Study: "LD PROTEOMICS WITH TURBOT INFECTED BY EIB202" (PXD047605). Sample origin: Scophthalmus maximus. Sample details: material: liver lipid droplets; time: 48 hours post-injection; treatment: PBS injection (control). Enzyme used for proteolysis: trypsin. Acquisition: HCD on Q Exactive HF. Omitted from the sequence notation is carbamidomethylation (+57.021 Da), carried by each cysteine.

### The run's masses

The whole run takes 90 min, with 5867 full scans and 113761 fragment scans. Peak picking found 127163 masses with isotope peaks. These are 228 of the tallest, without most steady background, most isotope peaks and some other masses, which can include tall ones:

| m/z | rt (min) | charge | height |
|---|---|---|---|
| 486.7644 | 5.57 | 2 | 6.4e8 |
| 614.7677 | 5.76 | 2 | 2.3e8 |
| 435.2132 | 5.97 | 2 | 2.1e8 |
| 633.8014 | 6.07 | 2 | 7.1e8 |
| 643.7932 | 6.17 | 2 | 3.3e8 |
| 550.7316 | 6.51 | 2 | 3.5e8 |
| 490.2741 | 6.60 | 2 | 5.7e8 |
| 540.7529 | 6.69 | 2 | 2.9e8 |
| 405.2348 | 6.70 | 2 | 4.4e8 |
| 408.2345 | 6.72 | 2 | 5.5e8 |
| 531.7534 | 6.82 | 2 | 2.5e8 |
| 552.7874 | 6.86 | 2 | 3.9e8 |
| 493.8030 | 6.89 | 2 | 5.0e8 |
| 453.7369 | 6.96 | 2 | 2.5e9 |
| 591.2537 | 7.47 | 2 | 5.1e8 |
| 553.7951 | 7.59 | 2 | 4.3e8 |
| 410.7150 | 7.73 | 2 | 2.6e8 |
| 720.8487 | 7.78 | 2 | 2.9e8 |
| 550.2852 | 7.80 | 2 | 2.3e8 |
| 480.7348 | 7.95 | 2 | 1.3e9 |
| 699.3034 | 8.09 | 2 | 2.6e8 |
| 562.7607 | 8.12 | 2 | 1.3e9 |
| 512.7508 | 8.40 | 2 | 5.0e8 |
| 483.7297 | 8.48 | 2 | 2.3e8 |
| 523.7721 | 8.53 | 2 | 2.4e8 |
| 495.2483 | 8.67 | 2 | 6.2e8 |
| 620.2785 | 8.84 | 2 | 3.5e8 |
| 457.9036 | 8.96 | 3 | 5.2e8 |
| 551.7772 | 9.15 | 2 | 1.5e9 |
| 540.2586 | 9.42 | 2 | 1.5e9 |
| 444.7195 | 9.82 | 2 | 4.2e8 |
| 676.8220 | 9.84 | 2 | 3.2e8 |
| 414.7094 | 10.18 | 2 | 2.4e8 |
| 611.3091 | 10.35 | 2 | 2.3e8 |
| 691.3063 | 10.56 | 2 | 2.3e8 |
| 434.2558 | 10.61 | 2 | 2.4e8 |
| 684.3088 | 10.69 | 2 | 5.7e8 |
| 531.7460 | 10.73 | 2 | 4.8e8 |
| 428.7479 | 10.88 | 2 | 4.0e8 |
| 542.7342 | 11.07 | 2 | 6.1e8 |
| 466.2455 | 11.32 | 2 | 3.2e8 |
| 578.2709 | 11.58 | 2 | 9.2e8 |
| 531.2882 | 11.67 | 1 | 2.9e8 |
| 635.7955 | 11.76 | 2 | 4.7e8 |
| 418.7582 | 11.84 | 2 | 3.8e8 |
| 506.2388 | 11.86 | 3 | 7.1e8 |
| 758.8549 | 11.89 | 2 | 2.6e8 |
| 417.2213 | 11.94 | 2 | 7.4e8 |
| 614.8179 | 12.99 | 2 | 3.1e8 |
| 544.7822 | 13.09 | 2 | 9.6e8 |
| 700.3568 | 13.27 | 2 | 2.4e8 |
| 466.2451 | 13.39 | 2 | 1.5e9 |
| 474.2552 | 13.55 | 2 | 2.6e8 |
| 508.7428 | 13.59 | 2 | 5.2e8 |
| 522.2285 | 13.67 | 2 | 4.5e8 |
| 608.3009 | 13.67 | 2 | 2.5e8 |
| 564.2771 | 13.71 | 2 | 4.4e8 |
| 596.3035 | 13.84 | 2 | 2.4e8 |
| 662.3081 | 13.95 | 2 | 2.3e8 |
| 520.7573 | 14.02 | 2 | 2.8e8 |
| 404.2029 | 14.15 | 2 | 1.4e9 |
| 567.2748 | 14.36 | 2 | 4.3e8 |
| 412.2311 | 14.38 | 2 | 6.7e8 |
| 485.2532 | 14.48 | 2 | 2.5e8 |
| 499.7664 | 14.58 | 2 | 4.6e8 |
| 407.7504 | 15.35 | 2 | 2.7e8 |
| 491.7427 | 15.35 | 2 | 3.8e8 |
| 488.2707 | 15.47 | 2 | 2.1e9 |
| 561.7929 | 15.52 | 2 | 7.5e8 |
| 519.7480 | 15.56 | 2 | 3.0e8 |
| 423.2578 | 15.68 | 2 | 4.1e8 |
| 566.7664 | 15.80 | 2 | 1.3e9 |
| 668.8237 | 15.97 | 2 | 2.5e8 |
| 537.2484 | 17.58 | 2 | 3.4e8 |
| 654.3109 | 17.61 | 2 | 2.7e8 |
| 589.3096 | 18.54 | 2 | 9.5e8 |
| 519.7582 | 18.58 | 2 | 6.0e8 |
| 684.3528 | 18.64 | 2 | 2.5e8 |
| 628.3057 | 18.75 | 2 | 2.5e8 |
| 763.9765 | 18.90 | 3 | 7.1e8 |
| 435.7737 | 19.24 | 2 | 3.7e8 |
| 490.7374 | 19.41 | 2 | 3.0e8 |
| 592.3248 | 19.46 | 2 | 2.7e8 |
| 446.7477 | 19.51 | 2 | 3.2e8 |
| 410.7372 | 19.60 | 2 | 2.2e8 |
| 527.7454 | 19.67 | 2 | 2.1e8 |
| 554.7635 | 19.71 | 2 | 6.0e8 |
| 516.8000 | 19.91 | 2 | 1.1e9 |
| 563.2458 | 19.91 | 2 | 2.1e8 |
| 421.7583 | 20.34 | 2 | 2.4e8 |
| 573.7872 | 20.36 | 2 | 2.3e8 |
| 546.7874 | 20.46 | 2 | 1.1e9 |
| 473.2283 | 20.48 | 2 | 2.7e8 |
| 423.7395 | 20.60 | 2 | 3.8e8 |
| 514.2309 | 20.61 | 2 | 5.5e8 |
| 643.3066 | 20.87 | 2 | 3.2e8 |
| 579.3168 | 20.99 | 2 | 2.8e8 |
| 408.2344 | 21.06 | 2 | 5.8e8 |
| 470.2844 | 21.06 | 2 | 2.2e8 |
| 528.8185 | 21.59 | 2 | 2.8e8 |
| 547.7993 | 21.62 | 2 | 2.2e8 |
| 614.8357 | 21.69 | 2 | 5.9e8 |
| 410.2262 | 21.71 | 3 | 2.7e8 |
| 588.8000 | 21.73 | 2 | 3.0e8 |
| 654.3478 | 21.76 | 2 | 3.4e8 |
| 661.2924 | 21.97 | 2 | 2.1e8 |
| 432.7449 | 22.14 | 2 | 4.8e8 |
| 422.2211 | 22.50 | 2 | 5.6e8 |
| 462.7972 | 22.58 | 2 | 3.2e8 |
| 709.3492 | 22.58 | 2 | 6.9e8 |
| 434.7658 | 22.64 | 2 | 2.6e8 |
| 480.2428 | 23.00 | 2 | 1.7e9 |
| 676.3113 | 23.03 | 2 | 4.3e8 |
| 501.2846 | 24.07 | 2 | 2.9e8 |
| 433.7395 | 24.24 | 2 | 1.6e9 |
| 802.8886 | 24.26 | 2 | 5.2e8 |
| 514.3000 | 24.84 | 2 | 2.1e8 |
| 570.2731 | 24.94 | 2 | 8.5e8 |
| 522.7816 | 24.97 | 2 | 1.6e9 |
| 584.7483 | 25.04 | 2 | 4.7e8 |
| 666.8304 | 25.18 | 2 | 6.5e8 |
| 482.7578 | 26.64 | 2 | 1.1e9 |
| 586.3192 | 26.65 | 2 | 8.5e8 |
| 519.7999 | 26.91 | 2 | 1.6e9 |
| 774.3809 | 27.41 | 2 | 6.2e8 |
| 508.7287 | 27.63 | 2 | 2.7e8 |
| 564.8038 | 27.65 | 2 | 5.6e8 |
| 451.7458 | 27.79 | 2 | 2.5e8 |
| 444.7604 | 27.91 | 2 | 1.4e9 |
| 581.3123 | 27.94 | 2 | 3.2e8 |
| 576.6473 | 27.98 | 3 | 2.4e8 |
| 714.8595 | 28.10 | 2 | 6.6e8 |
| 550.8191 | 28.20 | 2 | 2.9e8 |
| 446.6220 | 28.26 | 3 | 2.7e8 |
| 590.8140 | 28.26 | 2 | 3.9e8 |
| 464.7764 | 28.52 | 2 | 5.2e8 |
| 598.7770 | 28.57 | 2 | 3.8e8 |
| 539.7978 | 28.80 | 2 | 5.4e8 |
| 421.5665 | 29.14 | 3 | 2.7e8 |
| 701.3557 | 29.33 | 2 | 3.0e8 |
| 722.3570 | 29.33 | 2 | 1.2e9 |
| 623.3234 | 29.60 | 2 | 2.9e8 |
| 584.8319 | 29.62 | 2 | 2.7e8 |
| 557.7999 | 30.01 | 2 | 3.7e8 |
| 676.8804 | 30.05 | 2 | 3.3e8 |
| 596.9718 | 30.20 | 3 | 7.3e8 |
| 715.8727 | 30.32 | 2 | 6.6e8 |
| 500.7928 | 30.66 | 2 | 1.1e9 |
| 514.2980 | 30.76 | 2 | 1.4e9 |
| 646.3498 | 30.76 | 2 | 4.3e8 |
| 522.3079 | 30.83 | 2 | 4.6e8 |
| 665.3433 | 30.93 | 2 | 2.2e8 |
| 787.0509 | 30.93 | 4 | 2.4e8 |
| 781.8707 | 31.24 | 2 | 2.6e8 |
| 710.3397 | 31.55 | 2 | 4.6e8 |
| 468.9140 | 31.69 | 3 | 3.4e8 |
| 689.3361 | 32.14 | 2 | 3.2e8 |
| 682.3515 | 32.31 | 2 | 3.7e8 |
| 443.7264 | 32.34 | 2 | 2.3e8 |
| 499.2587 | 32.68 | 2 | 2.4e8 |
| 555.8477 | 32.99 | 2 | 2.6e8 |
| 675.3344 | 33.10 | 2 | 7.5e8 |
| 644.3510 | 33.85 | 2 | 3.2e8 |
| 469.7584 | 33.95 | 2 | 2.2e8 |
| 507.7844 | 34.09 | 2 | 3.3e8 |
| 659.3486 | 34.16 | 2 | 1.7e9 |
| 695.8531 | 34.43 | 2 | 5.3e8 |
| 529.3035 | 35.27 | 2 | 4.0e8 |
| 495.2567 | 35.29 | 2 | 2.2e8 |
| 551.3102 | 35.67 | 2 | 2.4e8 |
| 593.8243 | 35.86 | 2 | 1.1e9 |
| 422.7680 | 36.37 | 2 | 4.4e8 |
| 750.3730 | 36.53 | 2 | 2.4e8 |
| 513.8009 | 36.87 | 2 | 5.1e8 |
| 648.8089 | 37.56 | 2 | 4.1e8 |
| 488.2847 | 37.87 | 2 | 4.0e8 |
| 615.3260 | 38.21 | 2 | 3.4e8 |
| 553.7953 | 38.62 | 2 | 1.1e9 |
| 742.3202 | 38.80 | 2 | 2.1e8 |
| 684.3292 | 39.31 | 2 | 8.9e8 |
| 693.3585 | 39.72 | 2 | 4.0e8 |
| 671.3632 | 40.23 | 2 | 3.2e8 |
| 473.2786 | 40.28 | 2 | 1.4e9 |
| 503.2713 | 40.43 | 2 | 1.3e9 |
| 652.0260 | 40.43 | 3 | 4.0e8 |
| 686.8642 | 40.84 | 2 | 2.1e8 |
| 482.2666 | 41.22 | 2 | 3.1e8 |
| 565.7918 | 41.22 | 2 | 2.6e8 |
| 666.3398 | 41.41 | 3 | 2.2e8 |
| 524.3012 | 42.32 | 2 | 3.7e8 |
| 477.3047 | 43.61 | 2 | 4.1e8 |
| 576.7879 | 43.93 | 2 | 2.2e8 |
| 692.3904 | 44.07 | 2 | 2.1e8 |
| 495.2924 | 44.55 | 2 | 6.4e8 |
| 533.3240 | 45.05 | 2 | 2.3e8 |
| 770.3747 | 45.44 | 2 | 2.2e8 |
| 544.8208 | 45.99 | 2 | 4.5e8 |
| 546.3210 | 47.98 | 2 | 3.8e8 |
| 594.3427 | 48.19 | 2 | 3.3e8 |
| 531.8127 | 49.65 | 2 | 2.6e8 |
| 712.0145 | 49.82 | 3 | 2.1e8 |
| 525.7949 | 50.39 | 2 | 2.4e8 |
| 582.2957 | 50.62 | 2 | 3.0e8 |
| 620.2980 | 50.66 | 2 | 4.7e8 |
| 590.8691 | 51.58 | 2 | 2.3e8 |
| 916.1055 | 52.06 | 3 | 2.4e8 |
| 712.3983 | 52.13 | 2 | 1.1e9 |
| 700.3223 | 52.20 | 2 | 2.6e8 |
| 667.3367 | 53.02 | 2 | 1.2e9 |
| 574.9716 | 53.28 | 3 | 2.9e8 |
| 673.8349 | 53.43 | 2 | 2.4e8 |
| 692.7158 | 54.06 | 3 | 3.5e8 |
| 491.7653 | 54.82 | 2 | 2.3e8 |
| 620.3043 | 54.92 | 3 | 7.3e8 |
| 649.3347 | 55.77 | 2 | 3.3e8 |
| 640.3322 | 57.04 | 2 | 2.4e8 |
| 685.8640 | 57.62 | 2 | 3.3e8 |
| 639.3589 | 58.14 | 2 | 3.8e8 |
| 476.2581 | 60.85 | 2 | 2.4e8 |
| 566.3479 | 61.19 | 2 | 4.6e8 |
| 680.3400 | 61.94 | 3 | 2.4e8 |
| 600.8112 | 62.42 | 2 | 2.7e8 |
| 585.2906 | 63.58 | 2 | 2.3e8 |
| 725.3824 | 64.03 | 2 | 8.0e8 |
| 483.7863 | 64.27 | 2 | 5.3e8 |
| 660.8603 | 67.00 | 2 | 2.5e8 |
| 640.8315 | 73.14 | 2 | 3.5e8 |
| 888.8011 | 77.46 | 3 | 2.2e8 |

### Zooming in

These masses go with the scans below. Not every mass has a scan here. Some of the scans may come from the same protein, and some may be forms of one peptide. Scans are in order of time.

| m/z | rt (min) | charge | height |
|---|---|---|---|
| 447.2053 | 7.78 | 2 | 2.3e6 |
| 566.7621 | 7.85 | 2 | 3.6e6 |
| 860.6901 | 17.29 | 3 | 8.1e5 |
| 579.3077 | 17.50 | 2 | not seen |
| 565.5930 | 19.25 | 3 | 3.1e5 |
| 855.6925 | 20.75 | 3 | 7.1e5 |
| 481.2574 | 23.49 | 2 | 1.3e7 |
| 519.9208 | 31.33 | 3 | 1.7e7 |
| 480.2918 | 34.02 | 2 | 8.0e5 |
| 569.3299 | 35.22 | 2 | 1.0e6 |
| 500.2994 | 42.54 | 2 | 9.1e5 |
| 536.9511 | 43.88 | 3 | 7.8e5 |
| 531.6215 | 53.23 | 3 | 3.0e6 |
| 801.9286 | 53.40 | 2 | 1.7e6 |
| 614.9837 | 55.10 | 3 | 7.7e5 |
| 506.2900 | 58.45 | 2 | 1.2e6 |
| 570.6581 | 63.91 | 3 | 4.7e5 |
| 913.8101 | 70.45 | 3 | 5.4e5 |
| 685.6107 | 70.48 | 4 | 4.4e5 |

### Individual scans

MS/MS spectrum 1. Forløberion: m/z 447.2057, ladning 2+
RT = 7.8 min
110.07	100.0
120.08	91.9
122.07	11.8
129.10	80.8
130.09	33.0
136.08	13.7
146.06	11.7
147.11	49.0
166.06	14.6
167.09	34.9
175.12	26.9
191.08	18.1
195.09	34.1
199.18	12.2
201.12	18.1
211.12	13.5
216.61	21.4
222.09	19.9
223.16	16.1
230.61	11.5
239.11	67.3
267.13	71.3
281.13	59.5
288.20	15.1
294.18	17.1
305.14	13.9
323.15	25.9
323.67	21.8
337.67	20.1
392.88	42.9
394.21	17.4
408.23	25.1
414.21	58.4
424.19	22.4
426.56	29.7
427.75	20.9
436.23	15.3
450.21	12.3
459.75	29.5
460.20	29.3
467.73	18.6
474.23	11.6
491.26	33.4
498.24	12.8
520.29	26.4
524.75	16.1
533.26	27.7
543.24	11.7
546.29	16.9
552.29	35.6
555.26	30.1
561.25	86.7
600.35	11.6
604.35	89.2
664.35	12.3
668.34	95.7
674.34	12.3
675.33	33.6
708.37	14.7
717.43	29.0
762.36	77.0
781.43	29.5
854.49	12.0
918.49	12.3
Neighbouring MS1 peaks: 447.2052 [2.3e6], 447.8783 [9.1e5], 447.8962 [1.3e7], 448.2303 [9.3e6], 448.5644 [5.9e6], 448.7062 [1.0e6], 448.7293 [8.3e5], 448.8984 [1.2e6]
Proposed peptide: MSEEELR [0.80]
Annotation:
175.12,y1
191.08,a2
288.20,y2
546.29,y4
675.33,y5
762.36,y6
Probably co-isolated: THGQHILM[Oxidation]NFK (3+, m/z 447.90): y1 147.11, b2 239.11, y2 294.18, y3 408.23, b4 424.19, y4 555.26, b5 561.25, y5 668.34, b6 674.34, y7 918.49

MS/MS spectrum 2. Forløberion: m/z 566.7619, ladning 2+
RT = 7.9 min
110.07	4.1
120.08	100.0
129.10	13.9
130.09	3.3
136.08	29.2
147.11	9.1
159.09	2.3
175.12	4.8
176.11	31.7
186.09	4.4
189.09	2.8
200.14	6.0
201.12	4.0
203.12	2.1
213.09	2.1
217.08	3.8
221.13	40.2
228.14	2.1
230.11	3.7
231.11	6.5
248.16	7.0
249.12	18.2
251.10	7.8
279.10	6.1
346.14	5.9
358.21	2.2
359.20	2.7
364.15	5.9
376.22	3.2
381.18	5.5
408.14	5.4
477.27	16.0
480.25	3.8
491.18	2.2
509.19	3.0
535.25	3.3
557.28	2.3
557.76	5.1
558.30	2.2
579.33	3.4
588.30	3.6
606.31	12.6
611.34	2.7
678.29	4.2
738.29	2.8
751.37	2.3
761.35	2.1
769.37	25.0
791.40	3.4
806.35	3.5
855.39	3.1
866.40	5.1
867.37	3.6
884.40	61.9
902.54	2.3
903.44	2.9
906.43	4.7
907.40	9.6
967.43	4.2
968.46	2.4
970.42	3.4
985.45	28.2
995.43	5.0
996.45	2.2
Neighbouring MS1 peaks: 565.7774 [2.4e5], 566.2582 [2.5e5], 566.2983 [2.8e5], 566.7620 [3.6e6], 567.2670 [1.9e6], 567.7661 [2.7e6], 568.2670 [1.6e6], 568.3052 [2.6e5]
Proposed peptide: FTDYETQTK [0.99]
Annotation:
120.08,immonium F
129.10,y1-H2O
130.09,y1-NH3
136.08,immonium Y
147.11,y1
189.09,int TD-CO
217.08,int TD
221.13,a2
230.11,int TQ
231.11,b2-H2O
248.16,y2
249.12,b2
251.10,int DY-CO
279.10,int DY
346.14,b3-H2O
358.21,y3-H2O
359.20,y3-NH3
364.15,b3
376.22,y3
408.14,int DYE
477.27,y4
509.19,int TDYE
557.76,precursor-H2O 2+
588.30,y5-H2O
606.31,y5
769.37,y6
866.40,y7-H2O
867.37,y7-NH3
884.40,y7
967.43,y8-H2O
985.45,y8

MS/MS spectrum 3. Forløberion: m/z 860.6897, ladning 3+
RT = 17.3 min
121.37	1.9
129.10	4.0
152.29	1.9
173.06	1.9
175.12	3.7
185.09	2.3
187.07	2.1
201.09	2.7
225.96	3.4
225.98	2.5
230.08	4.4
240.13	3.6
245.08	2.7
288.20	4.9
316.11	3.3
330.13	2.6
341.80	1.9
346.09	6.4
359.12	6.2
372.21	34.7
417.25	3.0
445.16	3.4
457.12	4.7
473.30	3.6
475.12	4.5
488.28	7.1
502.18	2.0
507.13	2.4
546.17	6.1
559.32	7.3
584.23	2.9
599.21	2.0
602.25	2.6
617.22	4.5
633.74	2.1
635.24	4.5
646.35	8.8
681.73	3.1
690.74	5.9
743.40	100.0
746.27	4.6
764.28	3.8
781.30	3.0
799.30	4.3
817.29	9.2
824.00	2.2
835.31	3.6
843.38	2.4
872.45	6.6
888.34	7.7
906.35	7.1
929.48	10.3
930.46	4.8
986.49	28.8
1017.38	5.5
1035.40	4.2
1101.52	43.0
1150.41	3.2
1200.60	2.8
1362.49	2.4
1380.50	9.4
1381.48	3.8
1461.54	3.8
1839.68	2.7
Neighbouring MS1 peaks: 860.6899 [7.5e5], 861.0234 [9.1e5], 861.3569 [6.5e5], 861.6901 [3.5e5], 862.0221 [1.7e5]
Proposed peptide: EKM[Oxidation]DDEAAEDDDVDGGEPSAAELR [0.99]
Annotation:
173.06,int DG
175.12,y1
185.09,int PS
187.07,int GE
201.09,int EA
230.08,int DGG
240.13,b2-H2O
245.08,int DE
288.20,y2
330.13,int DDV
346.09,int DDD
359.12,int DGGE
372.21,y7 2+
417.25,y3
445.16,b8-NH3 2+
488.28,y4
559.32,y5
635.24,b5
646.35,y6
681.73,b12-H2O 2+
690.74,b12 2+
743.40,y7
746.27,b6-H2O
764.28,b6
835.31,b7
872.45,y8
888.34,b8-H2O
906.35,b8
929.48,y9
986.49,y10
1017.38,b9-H2O
1035.40,b9
1101.52,y11
1150.41,b10
1200.60,y12
1461.54,b13-H2O

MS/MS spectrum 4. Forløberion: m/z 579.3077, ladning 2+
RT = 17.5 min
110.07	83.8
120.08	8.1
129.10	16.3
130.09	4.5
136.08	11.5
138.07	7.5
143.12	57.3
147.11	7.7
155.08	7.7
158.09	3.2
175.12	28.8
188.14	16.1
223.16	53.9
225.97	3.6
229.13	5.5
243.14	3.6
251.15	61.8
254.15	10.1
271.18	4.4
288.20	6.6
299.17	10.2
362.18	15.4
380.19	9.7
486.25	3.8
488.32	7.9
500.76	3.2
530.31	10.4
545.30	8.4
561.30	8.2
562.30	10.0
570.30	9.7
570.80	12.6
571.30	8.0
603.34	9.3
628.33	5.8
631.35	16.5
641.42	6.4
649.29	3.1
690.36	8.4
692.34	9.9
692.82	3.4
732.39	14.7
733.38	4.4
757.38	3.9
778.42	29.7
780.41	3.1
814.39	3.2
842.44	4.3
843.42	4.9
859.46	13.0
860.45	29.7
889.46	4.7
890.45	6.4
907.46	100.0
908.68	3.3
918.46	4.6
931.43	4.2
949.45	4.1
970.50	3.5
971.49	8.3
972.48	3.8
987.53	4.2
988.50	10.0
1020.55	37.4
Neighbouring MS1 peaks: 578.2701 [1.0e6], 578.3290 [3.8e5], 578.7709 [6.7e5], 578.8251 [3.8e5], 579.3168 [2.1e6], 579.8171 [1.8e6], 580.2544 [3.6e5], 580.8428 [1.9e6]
Proposed peptide: HLEFTGGQIR [0.99]
Annotation:
110.07,immonium H
120.08,immonium F
158.09,y1-NH3
175.12,y1
223.16,a2
243.14,int LE
251.15,b2
271.18,y2-NH3
288.20,y2
299.17,int GQI
362.18,b3-H2O
380.19,b3
530.31,y5
570.30,precursor-H2O 2+
570.80,precursor-H2O 2+ isotope
631.35,y6
778.42,y7
889.46,y8-H2O
907.46,y8
1020.55,y9

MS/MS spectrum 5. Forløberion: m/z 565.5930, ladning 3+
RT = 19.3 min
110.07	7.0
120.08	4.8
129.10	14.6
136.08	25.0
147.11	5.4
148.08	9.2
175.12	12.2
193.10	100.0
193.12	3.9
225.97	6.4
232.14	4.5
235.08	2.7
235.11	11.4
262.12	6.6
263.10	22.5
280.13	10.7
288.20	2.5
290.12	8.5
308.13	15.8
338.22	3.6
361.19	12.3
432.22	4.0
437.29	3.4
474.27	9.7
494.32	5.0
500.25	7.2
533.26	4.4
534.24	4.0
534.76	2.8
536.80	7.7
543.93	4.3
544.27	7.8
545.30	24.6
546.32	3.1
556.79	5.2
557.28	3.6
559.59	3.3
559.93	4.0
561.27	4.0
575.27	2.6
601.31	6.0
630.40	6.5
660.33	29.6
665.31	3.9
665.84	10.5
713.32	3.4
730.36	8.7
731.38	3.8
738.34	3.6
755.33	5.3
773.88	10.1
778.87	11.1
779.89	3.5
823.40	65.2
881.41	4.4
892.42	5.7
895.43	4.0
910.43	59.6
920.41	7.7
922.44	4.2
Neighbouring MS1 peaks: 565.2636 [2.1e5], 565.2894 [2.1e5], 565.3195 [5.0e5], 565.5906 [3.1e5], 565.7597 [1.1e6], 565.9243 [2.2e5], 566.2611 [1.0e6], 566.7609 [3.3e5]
Proposed peptide: M[Oxidation]SEEELRELEAEGR selected as M+1 [0.90]
Annotation:
175.12,y1
232.14,y2
361.19,y3
432.22,y4
536.80,y9 2+
543.93,precursor-CH4SO 3+
544.27,precursor-CH4SO 3+ isotope
559.59,precursor-NH3 3+
559.93,precursor-NH3 3+ isotope
561.27,y5
601.31,y10 2+
665.84,y11 2+
730.36,y12 2+
773.88,y13 2+

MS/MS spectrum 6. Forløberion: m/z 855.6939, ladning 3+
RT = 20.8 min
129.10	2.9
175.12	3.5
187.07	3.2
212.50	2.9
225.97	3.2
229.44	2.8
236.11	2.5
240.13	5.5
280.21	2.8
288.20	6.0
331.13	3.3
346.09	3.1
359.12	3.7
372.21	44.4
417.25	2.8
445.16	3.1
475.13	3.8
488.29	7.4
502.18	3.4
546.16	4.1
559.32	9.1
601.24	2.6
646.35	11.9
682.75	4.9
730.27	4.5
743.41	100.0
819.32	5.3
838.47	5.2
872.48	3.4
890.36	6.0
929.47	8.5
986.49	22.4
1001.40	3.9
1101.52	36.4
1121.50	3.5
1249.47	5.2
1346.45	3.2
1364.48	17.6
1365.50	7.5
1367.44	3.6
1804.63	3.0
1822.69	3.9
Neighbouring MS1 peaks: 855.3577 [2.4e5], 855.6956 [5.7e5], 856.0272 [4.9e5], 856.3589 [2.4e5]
Proposed peptide: EKMDDEAAEDDDVDGGEPSAAELR selected as M+1 [0.99]
Annotation:
175.12,y1
187.07,int GE
240.13,b2-H2O
288.20,y2
346.09,int DDD
359.12,int DGGE
372.21,y7 2+
417.25,y3
475.13,int EDDD
488.29,y4
559.32,y5
646.35,y6
682.75,b12 2+
730.27,b6-H2O
743.41,y7
819.32,b7
890.36,b8
929.47,y9
986.49,y10
1001.40,b9-H2O
1101.52,y11
1249.47,b11
1346.45,b12-H2O
1364.48,b12
1804.63,b17-NH3

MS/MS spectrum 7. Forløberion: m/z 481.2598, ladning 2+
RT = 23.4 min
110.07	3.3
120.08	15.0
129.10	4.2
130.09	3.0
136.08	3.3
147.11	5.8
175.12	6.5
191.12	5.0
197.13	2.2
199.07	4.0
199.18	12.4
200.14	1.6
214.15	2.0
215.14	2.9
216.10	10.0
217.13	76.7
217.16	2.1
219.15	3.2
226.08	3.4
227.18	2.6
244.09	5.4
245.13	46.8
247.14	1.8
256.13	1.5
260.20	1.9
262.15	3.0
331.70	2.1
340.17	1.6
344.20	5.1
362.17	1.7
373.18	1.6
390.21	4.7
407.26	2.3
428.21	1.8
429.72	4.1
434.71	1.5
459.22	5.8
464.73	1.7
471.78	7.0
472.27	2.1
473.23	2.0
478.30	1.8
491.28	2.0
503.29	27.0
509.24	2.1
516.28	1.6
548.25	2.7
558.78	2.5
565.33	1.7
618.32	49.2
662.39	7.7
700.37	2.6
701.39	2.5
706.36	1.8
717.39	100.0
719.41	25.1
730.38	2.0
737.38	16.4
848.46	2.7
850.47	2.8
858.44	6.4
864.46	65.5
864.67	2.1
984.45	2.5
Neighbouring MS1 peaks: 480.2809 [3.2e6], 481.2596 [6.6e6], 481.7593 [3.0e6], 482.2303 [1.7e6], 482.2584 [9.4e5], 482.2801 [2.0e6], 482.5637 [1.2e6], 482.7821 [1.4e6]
Proposed peptide: PFVDIQSR [0.99]
Annotation:
120.08,immonium F
175.12,y1
216.10,int QS
217.13,a2
219.15,int FV-CO
245.13,b2
247.14,int FV
262.15,y2
344.20,b3
362.17,int FVD
373.18,y3-NH3
390.21,y3
459.22,b4
503.29,y4
618.32,y5
700.37,b6
717.39,y6
864.46,y7

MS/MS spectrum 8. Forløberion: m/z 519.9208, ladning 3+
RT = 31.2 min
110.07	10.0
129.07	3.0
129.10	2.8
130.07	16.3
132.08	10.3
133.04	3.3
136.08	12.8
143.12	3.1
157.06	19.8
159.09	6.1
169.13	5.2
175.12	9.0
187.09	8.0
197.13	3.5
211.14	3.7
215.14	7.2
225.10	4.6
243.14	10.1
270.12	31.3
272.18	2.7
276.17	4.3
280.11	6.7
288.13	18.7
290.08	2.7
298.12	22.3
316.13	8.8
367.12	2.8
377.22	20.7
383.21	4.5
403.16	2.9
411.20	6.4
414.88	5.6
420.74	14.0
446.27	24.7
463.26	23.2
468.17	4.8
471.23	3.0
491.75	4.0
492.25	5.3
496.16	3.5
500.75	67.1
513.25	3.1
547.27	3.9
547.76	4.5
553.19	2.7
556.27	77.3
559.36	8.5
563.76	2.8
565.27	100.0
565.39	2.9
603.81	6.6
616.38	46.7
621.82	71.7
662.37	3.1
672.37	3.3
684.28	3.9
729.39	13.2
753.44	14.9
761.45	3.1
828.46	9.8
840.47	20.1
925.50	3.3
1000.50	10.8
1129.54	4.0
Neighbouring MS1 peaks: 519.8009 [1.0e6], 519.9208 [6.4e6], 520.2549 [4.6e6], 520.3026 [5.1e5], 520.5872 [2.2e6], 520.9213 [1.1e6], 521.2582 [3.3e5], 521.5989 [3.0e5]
Proposed peptide: EWIECSHGIGLTR [0.99]
Annotation:
110.07,immonium H
133.04,immonium C(cam)
159.09,immonium W
175.12,y1
197.13,int LT-H2O
215.14,int LT
225.10,int SH
243.14,int IE
276.17,y2
288.13,a2
290.08,int EC
298.12,b2-H2O
316.13,b2
377.22,y7 2+
403.16,int IEC
411.20,b3-H2O
414.88,y11 3+
420.74,y8 2+
446.27,y4
491.75,y9-H2O 2+
500.75,y9 2+
556.27,y10-H2O 2+
559.36,y5
565.27,y10 2+
616.38,y6
621.82,y11 2+
753.44,y7
840.47,y8
1000.50,y9
1129.54,y10

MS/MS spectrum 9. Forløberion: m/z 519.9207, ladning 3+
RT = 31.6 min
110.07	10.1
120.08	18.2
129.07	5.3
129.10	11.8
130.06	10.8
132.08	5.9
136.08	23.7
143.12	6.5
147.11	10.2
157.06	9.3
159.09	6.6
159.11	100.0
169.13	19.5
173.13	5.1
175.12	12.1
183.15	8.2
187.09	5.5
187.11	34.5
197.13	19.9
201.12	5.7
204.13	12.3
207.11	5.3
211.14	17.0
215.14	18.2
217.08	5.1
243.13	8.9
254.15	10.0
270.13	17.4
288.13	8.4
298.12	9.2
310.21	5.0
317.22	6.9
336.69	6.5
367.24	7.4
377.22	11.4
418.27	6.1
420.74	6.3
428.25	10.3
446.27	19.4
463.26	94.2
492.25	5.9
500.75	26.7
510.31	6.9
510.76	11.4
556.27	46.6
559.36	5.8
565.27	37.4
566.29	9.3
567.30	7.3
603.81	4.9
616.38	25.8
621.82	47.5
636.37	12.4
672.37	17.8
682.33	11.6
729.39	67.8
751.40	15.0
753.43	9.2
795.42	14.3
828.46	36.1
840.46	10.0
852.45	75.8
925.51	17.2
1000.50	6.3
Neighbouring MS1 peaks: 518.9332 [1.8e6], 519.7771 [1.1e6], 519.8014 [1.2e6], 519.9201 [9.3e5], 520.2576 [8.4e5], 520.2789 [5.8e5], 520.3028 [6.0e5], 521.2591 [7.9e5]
Same precursor as scan 8 and at about the same time. Recurring here: that scan's y7, y7 2+, y8, y8 2+, y9, y9 2+, y10 2+ and y11 2+.
Proposed peptide: EWIECSHGIGLTR [0.99]
Annotation:
110.07,immonium H
159.09,immonium W
175.12,y1
288.13,a2
298.12,b2-H2O
377.22,y7 2+
420.74,y8 2+
446.27,y4
500.75,y9 2+
556.27,y10-H2O 2+
559.36,y5
565.27,y10 2+
616.38,y6
621.82,y11 2+
753.43,y7
840.46,y8
1000.50,y9
Probably co-isolated: IPVGPETLGR (2+, m/z 519.80): b2 211.14, b3 310.21, b4 367.24, y6 672.37, y7 729.39, y8 828.46, y9 925.51

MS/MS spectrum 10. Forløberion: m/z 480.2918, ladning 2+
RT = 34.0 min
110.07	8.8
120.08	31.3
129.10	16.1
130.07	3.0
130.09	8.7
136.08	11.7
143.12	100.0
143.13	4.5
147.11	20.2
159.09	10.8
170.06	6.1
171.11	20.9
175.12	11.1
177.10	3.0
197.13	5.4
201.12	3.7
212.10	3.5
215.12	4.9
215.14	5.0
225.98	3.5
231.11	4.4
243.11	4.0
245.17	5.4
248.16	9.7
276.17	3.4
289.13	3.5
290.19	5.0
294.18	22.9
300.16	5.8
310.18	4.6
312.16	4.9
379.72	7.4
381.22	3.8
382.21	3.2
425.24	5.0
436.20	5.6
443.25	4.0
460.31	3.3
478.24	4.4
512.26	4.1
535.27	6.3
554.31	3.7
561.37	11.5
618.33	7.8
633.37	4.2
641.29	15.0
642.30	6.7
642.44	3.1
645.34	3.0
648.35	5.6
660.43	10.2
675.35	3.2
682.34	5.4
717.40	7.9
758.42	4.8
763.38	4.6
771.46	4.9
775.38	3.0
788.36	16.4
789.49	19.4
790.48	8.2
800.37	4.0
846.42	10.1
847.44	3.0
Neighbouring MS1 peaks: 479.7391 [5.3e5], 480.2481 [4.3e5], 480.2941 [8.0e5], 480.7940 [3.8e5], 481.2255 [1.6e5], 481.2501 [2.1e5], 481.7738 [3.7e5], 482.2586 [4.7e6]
Proposed peptide: GLEVTLVTK [0.99]
Annotation:
129.10,y1-H2O
130.09,y1-NH3
143.12,a2
147.11,y1
171.11,b2
248.16,y2
300.16,b3
381.22,b4-H2O
443.25,int LEVT
460.31,y4
561.37,y5
660.43,y6
771.46,y7-H2O
789.49,y7

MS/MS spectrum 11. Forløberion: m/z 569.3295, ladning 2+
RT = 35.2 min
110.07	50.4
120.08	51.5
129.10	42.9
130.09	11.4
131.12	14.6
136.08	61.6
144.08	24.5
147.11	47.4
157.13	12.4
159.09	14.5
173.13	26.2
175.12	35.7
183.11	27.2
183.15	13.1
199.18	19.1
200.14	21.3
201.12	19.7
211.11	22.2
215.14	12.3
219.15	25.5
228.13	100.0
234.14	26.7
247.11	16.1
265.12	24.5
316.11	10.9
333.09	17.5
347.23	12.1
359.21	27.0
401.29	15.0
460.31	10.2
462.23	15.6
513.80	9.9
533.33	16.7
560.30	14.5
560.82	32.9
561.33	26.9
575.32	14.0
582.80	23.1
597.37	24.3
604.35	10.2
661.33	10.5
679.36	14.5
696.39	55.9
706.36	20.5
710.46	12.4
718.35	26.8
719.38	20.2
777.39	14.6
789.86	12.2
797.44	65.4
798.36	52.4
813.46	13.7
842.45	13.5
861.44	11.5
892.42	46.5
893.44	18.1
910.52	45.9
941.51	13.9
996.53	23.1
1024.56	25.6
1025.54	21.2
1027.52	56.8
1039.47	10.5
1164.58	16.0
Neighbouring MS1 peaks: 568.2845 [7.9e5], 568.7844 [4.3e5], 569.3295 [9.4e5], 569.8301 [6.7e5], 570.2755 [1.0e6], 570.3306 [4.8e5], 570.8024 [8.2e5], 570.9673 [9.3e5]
Proposed peptide: LNLTYTVVSK [0.99]
Annotation:
129.10,y1-H2O
130.09,y1-NH3
136.08,immonium Y
147.11,y1
200.14,a2
211.11,b2-NH3
228.13,b2
234.14,y2
533.33,y5
560.82,precursor-NH3 2+
679.36,y6-NH3
696.39,y6
797.44,y7
910.52,y8
1024.56,y9

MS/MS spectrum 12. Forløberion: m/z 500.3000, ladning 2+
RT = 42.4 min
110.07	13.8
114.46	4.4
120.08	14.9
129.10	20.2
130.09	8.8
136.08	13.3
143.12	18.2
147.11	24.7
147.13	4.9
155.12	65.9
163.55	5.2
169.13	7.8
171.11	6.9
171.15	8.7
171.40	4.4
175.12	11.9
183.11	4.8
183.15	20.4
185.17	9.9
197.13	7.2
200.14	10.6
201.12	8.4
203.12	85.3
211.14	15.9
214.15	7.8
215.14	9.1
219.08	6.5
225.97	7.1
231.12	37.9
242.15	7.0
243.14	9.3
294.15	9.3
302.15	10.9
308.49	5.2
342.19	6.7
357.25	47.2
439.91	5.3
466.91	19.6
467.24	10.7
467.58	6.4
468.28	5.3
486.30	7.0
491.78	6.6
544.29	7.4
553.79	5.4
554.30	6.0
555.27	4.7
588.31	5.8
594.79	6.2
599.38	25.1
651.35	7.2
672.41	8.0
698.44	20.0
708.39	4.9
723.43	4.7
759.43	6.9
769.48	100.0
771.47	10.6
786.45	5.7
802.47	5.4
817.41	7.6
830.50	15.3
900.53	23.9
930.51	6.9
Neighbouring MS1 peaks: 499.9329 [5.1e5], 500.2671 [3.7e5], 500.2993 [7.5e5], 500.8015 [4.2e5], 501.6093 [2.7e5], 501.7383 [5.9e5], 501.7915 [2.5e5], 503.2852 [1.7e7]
Proposed peptide: VMAVLEPLK [0.99]
Annotation:
129.10,y1-H2O
130.09,y1-NH3
143.12,int AV-CO
147.11,y1
171.11,int AV
183.15,int PL-CO
203.12,a2
211.14,int PL
215.14,int LE-CO
231.12,b2
243.14,int LE
302.15,b3
357.25,y3
468.28,y4-H2O
486.30,y4
491.78,precursor-NH3 2+
599.38,y5
698.44,y6
769.48,y7
900.53,y8

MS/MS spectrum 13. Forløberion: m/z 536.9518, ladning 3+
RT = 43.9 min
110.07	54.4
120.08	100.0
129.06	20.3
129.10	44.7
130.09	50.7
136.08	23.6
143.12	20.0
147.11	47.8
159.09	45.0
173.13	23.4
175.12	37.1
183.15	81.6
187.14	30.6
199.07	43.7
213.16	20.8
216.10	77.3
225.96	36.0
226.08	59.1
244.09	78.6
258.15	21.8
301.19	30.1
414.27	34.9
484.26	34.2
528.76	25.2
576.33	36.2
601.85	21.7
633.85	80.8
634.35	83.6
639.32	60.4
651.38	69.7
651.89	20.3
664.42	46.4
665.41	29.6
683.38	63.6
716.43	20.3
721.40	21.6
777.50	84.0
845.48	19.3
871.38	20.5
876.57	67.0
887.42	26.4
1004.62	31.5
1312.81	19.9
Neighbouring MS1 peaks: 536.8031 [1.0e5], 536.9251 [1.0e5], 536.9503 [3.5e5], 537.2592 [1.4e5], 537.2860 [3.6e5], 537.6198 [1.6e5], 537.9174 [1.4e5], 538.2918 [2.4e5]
Proposed peptide: NEVDM[Oxidation]QVLHILGPK [0.99]
Annotation:
110.07,immonium H
129.10,y1-H2O
130.09,y1-NH3
147.11,y1
213.16,int VL
216.10,a2
226.08,b2-H2O
244.09,b2
301.19,y3
576.33,y10 2+
601.85,y11-CH4SO 2+
633.85,y11 2+
634.35,y11 2+ isotope
651.38,y12-CH4SO 2+
664.42,y6
683.38,y12 2+
777.50,y7
876.57,y8
1004.62,y9

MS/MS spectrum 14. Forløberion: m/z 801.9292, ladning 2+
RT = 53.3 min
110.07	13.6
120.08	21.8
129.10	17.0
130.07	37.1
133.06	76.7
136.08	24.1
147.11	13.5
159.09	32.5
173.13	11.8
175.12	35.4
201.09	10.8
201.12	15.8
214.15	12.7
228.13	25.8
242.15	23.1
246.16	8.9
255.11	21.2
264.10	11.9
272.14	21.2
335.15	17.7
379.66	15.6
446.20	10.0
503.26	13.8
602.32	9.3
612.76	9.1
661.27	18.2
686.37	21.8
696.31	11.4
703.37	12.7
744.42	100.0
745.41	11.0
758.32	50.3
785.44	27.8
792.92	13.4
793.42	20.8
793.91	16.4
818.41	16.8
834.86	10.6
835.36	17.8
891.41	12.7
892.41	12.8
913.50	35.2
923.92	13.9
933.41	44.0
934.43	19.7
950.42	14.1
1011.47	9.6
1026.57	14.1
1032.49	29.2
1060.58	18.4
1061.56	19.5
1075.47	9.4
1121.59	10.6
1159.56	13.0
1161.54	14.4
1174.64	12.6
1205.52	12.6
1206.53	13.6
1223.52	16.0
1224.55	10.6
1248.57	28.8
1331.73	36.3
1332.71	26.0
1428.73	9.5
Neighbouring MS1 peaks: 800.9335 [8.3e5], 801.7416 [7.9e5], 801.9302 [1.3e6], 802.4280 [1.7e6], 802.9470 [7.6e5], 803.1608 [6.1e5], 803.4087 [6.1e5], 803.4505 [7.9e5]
Proposed peptide: DRPIEESLVLFER [0.90]
Annotation:
120.08,immonium F
175.12,y1
255.11,b2-NH3
272.14,b2
744.42,y12 2+
792.92,precursor-H2O 2+
793.42,precursor-NH3 2+
1121.59,y9
1331.73,y11
1428.73,b12
Probably co-isolated: KLESDLVQIQSEVDDTVQEAR (3+, m/z 801.41): y2 246.16, y4 503.26, y5 602.32, b6 686.37, y6 703.37, b7 785.44, y7 818.41, b8 913.50, y9 1032.49, y10 1161.54, y11 1248.57

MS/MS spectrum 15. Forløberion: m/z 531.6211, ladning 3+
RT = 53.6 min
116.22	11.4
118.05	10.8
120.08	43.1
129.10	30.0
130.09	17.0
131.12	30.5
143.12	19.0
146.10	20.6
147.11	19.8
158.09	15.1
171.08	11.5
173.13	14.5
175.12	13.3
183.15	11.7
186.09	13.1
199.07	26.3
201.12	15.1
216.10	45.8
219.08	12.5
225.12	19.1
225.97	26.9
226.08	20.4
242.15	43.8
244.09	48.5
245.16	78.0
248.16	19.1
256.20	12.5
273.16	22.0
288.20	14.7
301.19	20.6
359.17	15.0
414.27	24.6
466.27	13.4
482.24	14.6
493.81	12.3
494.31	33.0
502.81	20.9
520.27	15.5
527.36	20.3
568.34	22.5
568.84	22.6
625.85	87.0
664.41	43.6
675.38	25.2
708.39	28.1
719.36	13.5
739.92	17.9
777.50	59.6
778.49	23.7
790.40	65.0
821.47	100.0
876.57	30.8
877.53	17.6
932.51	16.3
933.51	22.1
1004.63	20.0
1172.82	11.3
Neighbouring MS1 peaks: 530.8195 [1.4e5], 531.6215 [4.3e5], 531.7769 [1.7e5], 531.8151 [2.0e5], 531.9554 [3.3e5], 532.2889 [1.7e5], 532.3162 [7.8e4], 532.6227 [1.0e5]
Relative to scan 13, the neutral mass is about 15.99 Da lighter. Recurring here: scan 13's b2, y1, y3, y6, y7, y8 and y9. Shifted by that mass, divided by the ion's charge: that scan's y10 2+ to 568.34, y11 2+ to 625.85, y12 2+ to 675.38.
Proposed peptide: NEVDMQVLHILGPK [0.99]
Annotation:
129.10,y1-H2O
130.09,y1-NH3
147.11,y1
216.10,a2
226.08,b2-H2O
244.09,b2
301.19,y3
414.27,y4
494.31,y9-NH3 2+
502.81,y9 2+
527.36,y5
568.34,y10 2+
568.84,y10 2+ isotope
625.85,y11 2+
664.41,y6
675.38,y12 2+
777.50,y7
876.57,y8
1004.63,y9

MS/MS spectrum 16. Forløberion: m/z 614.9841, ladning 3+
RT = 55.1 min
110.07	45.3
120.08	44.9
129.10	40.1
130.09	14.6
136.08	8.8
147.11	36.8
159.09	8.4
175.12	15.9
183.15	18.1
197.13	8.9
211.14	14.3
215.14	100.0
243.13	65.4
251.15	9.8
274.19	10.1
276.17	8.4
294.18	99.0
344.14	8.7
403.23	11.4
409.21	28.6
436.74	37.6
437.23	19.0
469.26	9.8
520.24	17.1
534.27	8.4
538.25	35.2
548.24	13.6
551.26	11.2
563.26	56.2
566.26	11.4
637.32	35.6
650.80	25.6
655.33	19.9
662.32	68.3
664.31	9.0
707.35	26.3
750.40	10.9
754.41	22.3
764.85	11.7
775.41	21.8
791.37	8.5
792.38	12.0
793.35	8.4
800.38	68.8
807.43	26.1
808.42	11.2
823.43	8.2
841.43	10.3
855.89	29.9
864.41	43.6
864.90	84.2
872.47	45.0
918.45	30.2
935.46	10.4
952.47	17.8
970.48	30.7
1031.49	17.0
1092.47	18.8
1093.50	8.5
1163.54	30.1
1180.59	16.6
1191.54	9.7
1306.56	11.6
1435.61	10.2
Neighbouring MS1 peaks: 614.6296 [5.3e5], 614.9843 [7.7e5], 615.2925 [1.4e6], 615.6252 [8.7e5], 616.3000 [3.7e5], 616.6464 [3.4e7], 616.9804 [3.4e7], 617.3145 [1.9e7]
Proposed peptide: AFIHWVSEPLVCEVR selected as M+1 [0.99]
Annotation:
110.07,immonium H
120.08,immonium F
159.09,immonium W
175.12,y1
274.19,y2
403.23,y3
436.74,y7 2+
437.23,int IHW
469.26,b4
534.27,b9 2+
563.26,y4
637.32,b5-H2O
655.33,b5
662.32,y5
754.41,b6
775.41,y6
823.43,b7-H2O
841.43,b7
872.47,y7
952.47,b8-H2O
970.48,b8
1180.59,b10

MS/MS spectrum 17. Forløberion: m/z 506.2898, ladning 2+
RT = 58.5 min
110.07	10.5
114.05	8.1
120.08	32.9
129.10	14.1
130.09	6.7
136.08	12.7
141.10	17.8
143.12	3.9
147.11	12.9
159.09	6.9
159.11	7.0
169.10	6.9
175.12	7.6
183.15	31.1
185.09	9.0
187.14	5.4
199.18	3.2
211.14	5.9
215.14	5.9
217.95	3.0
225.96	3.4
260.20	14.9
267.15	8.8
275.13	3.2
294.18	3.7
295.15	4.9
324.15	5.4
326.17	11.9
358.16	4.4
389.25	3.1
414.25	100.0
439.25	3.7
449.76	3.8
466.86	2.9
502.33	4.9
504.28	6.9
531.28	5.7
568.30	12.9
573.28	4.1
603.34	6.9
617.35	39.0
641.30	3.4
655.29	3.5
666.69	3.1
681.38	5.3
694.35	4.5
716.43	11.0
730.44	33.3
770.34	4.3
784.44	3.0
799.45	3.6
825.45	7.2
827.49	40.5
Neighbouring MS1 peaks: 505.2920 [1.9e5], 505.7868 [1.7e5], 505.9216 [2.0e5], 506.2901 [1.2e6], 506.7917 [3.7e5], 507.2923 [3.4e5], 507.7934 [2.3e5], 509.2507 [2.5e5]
Proposed peptide: [Acetyl]-AAPIDLELK [0.99]
Annotation:
114.05,b1
129.10,y1-H2O
130.09,y1-NH3
141.10,int AP-CO
147.11,y1
169.10,int AP
183.15,int PI-CO
185.09,b2
211.14,int PI
260.20,y2
326.17,int PID
414.25,y7 2+
439.25,int PIDL
449.76,y8 2+
502.33,y4
568.30,int PIDLE
617.35,y5
681.38,int PIDLEL
730.44,y6
827.49,y7

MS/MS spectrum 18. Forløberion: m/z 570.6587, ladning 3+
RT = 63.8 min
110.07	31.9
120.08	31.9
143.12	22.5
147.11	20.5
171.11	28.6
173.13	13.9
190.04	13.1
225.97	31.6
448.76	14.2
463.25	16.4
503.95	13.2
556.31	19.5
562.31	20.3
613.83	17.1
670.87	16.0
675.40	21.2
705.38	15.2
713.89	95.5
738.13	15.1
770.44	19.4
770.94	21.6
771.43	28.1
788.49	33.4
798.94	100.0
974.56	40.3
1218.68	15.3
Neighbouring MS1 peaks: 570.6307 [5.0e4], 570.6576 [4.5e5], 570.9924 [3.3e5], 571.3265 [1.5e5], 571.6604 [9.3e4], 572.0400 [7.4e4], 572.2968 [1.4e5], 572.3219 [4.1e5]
Proposed peptide: LGISIDHWLLVQSTK [0.99]
Annotation:
110.07,immonium H
143.12,a2
147.11,y1
171.11,b2
463.25,y4
556.31,y9 2+
562.31,y5
613.83,y10 2+
675.40,y6
705.38,y12-NH3 2+
713.89,y12 2+
770.44,y13 2+
770.94,y13 2+ isotope
788.49,y7
798.94,y14 2+
974.56,y8

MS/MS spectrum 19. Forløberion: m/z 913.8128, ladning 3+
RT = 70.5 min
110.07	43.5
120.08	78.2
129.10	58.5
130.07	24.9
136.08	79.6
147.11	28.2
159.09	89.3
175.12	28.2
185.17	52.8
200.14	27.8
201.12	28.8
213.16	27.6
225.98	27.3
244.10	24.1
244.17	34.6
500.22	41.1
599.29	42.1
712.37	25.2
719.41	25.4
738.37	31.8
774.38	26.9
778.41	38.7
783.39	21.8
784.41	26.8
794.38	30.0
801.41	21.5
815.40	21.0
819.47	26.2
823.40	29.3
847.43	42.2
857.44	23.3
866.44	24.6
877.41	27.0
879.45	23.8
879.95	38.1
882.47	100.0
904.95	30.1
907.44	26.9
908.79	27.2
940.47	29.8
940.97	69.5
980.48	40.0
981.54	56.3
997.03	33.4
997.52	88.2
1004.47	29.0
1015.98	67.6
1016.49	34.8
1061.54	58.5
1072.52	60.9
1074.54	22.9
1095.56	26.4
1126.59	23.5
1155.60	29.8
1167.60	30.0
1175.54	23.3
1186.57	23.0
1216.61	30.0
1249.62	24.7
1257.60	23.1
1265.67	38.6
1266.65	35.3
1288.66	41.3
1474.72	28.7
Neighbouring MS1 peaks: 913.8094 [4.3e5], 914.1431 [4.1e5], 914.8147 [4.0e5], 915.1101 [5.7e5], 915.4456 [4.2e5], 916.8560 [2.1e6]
Proposed peptide: LVEGVLHAPENEWGNLVYVVNYPK [0.90]
Annotation:
110.07,immonium H
129.10,y1-H2O
136.08,immonium Y
147.11,y1
159.09,immonium W
185.17,a2
213.16,b2
244.17,y2
719.41,y6
819.47,b8
823.40,b15 2+
879.95,b16 2+
882.47,y7
981.54,y8
1265.67,y11
1288.66,b12
1474.72,b13

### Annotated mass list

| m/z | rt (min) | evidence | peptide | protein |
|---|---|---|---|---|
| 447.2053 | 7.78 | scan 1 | MSEEELR (uncertain) | Mothers against decapentaplegic homolog (A0A6A4SWP0), if the peptide is right |
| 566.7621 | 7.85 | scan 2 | FTDYETQTK | TARDBP |
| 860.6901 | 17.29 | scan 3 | EKM[Oxidation]DDEAAEDDDVDGGEPSAAELR | Mothers against decapentaplegic homolog (A0A6A4SWP0) |
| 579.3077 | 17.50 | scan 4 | HLEFTGGQIR | qars1 |
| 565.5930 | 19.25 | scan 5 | M[Oxidation]SEEELRELEAEGR selected as M+1 | Mothers against decapentaplegic homolog (A0A6A4SWP0) |
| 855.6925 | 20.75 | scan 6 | EKMDDEAAEDDDVDGGEPSAAELR selected as M+1 | Mothers against decapentaplegic homolog (A0A6A4SWP0) |
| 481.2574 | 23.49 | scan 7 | PFVDIQSR | NADH dehydrogenase [ubiquinone] iron-sulfur protein 5 (A0A6A4RY47) |
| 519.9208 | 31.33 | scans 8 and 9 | EWIECSHGIGLTR | NADH dehydrogenase [ubiquinone] iron-sulfur protein 5 (A0A6A4RY47) |
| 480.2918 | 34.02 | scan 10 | GLEVTLVTK | gsr |
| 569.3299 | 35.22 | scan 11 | LNLTYTVVSK | qars1 |
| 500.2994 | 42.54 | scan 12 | VMAVLEPLK | qars1 |
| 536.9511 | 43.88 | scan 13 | NEVDM[Oxidation]QVLHILGPK | qars1 |
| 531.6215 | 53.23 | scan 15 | NEVDMQVLHILGPK | qars1 |
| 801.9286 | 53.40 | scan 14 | DRPIEESLVLFER | qars1 |
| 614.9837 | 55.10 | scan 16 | AFIHWVSEPLVCEVR selected as M+1 | qars1 |
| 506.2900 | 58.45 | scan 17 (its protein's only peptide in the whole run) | [Acetyl]-AAPIDLELK | pfdn1 (rests on one peptide) |
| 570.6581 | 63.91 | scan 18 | LGISIDHWLLVQSTK | NADH dehydrogenase [ubiquinone] iron-sulfur protein 5 (A0A6A4RY47) |
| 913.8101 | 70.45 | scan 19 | LVEGVLHAPENEWGNLVYVVNYPK | TARDBP |
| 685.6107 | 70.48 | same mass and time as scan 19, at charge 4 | LVEGVLHAPENEWGNLVYVVNYPK | TARDBP |

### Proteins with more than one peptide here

- Scans 2 and 19: 2 peptides of TAR DNA-binding protein 43 (TARDBP, A0A8D3C224). These scans cover residues 57-80 and 153-161 of its 396 residues.
- Scans 3, 5 and 6: 2 peptides of Mothers against decapentaplegic homolog (F2P81_007911, A0A6A4SWP0). These scans cover residues 994-1007 and 1107-1130 of its 1150 residues. Scan 1 may belong here too.
- Scans 4, 11, 12, 13, 14, 15 and 16: 6 peptides of Glutamine--tRNA ligase (qars1, A0A8D3AJM9). These scans cover residues 182-195, 273-282, 394-406, 504-513, 585-593 and 693-707 of its 792 residues.
- Scans 7, 8, 9 and 18: 3 peptides of NADH dehydrogenase [ubiquinone] iron-sulfur protein 5 (F2P81_023062, A0A6A4RY47). These scans cover residues 2-24 and 39-51 of its 198 residues.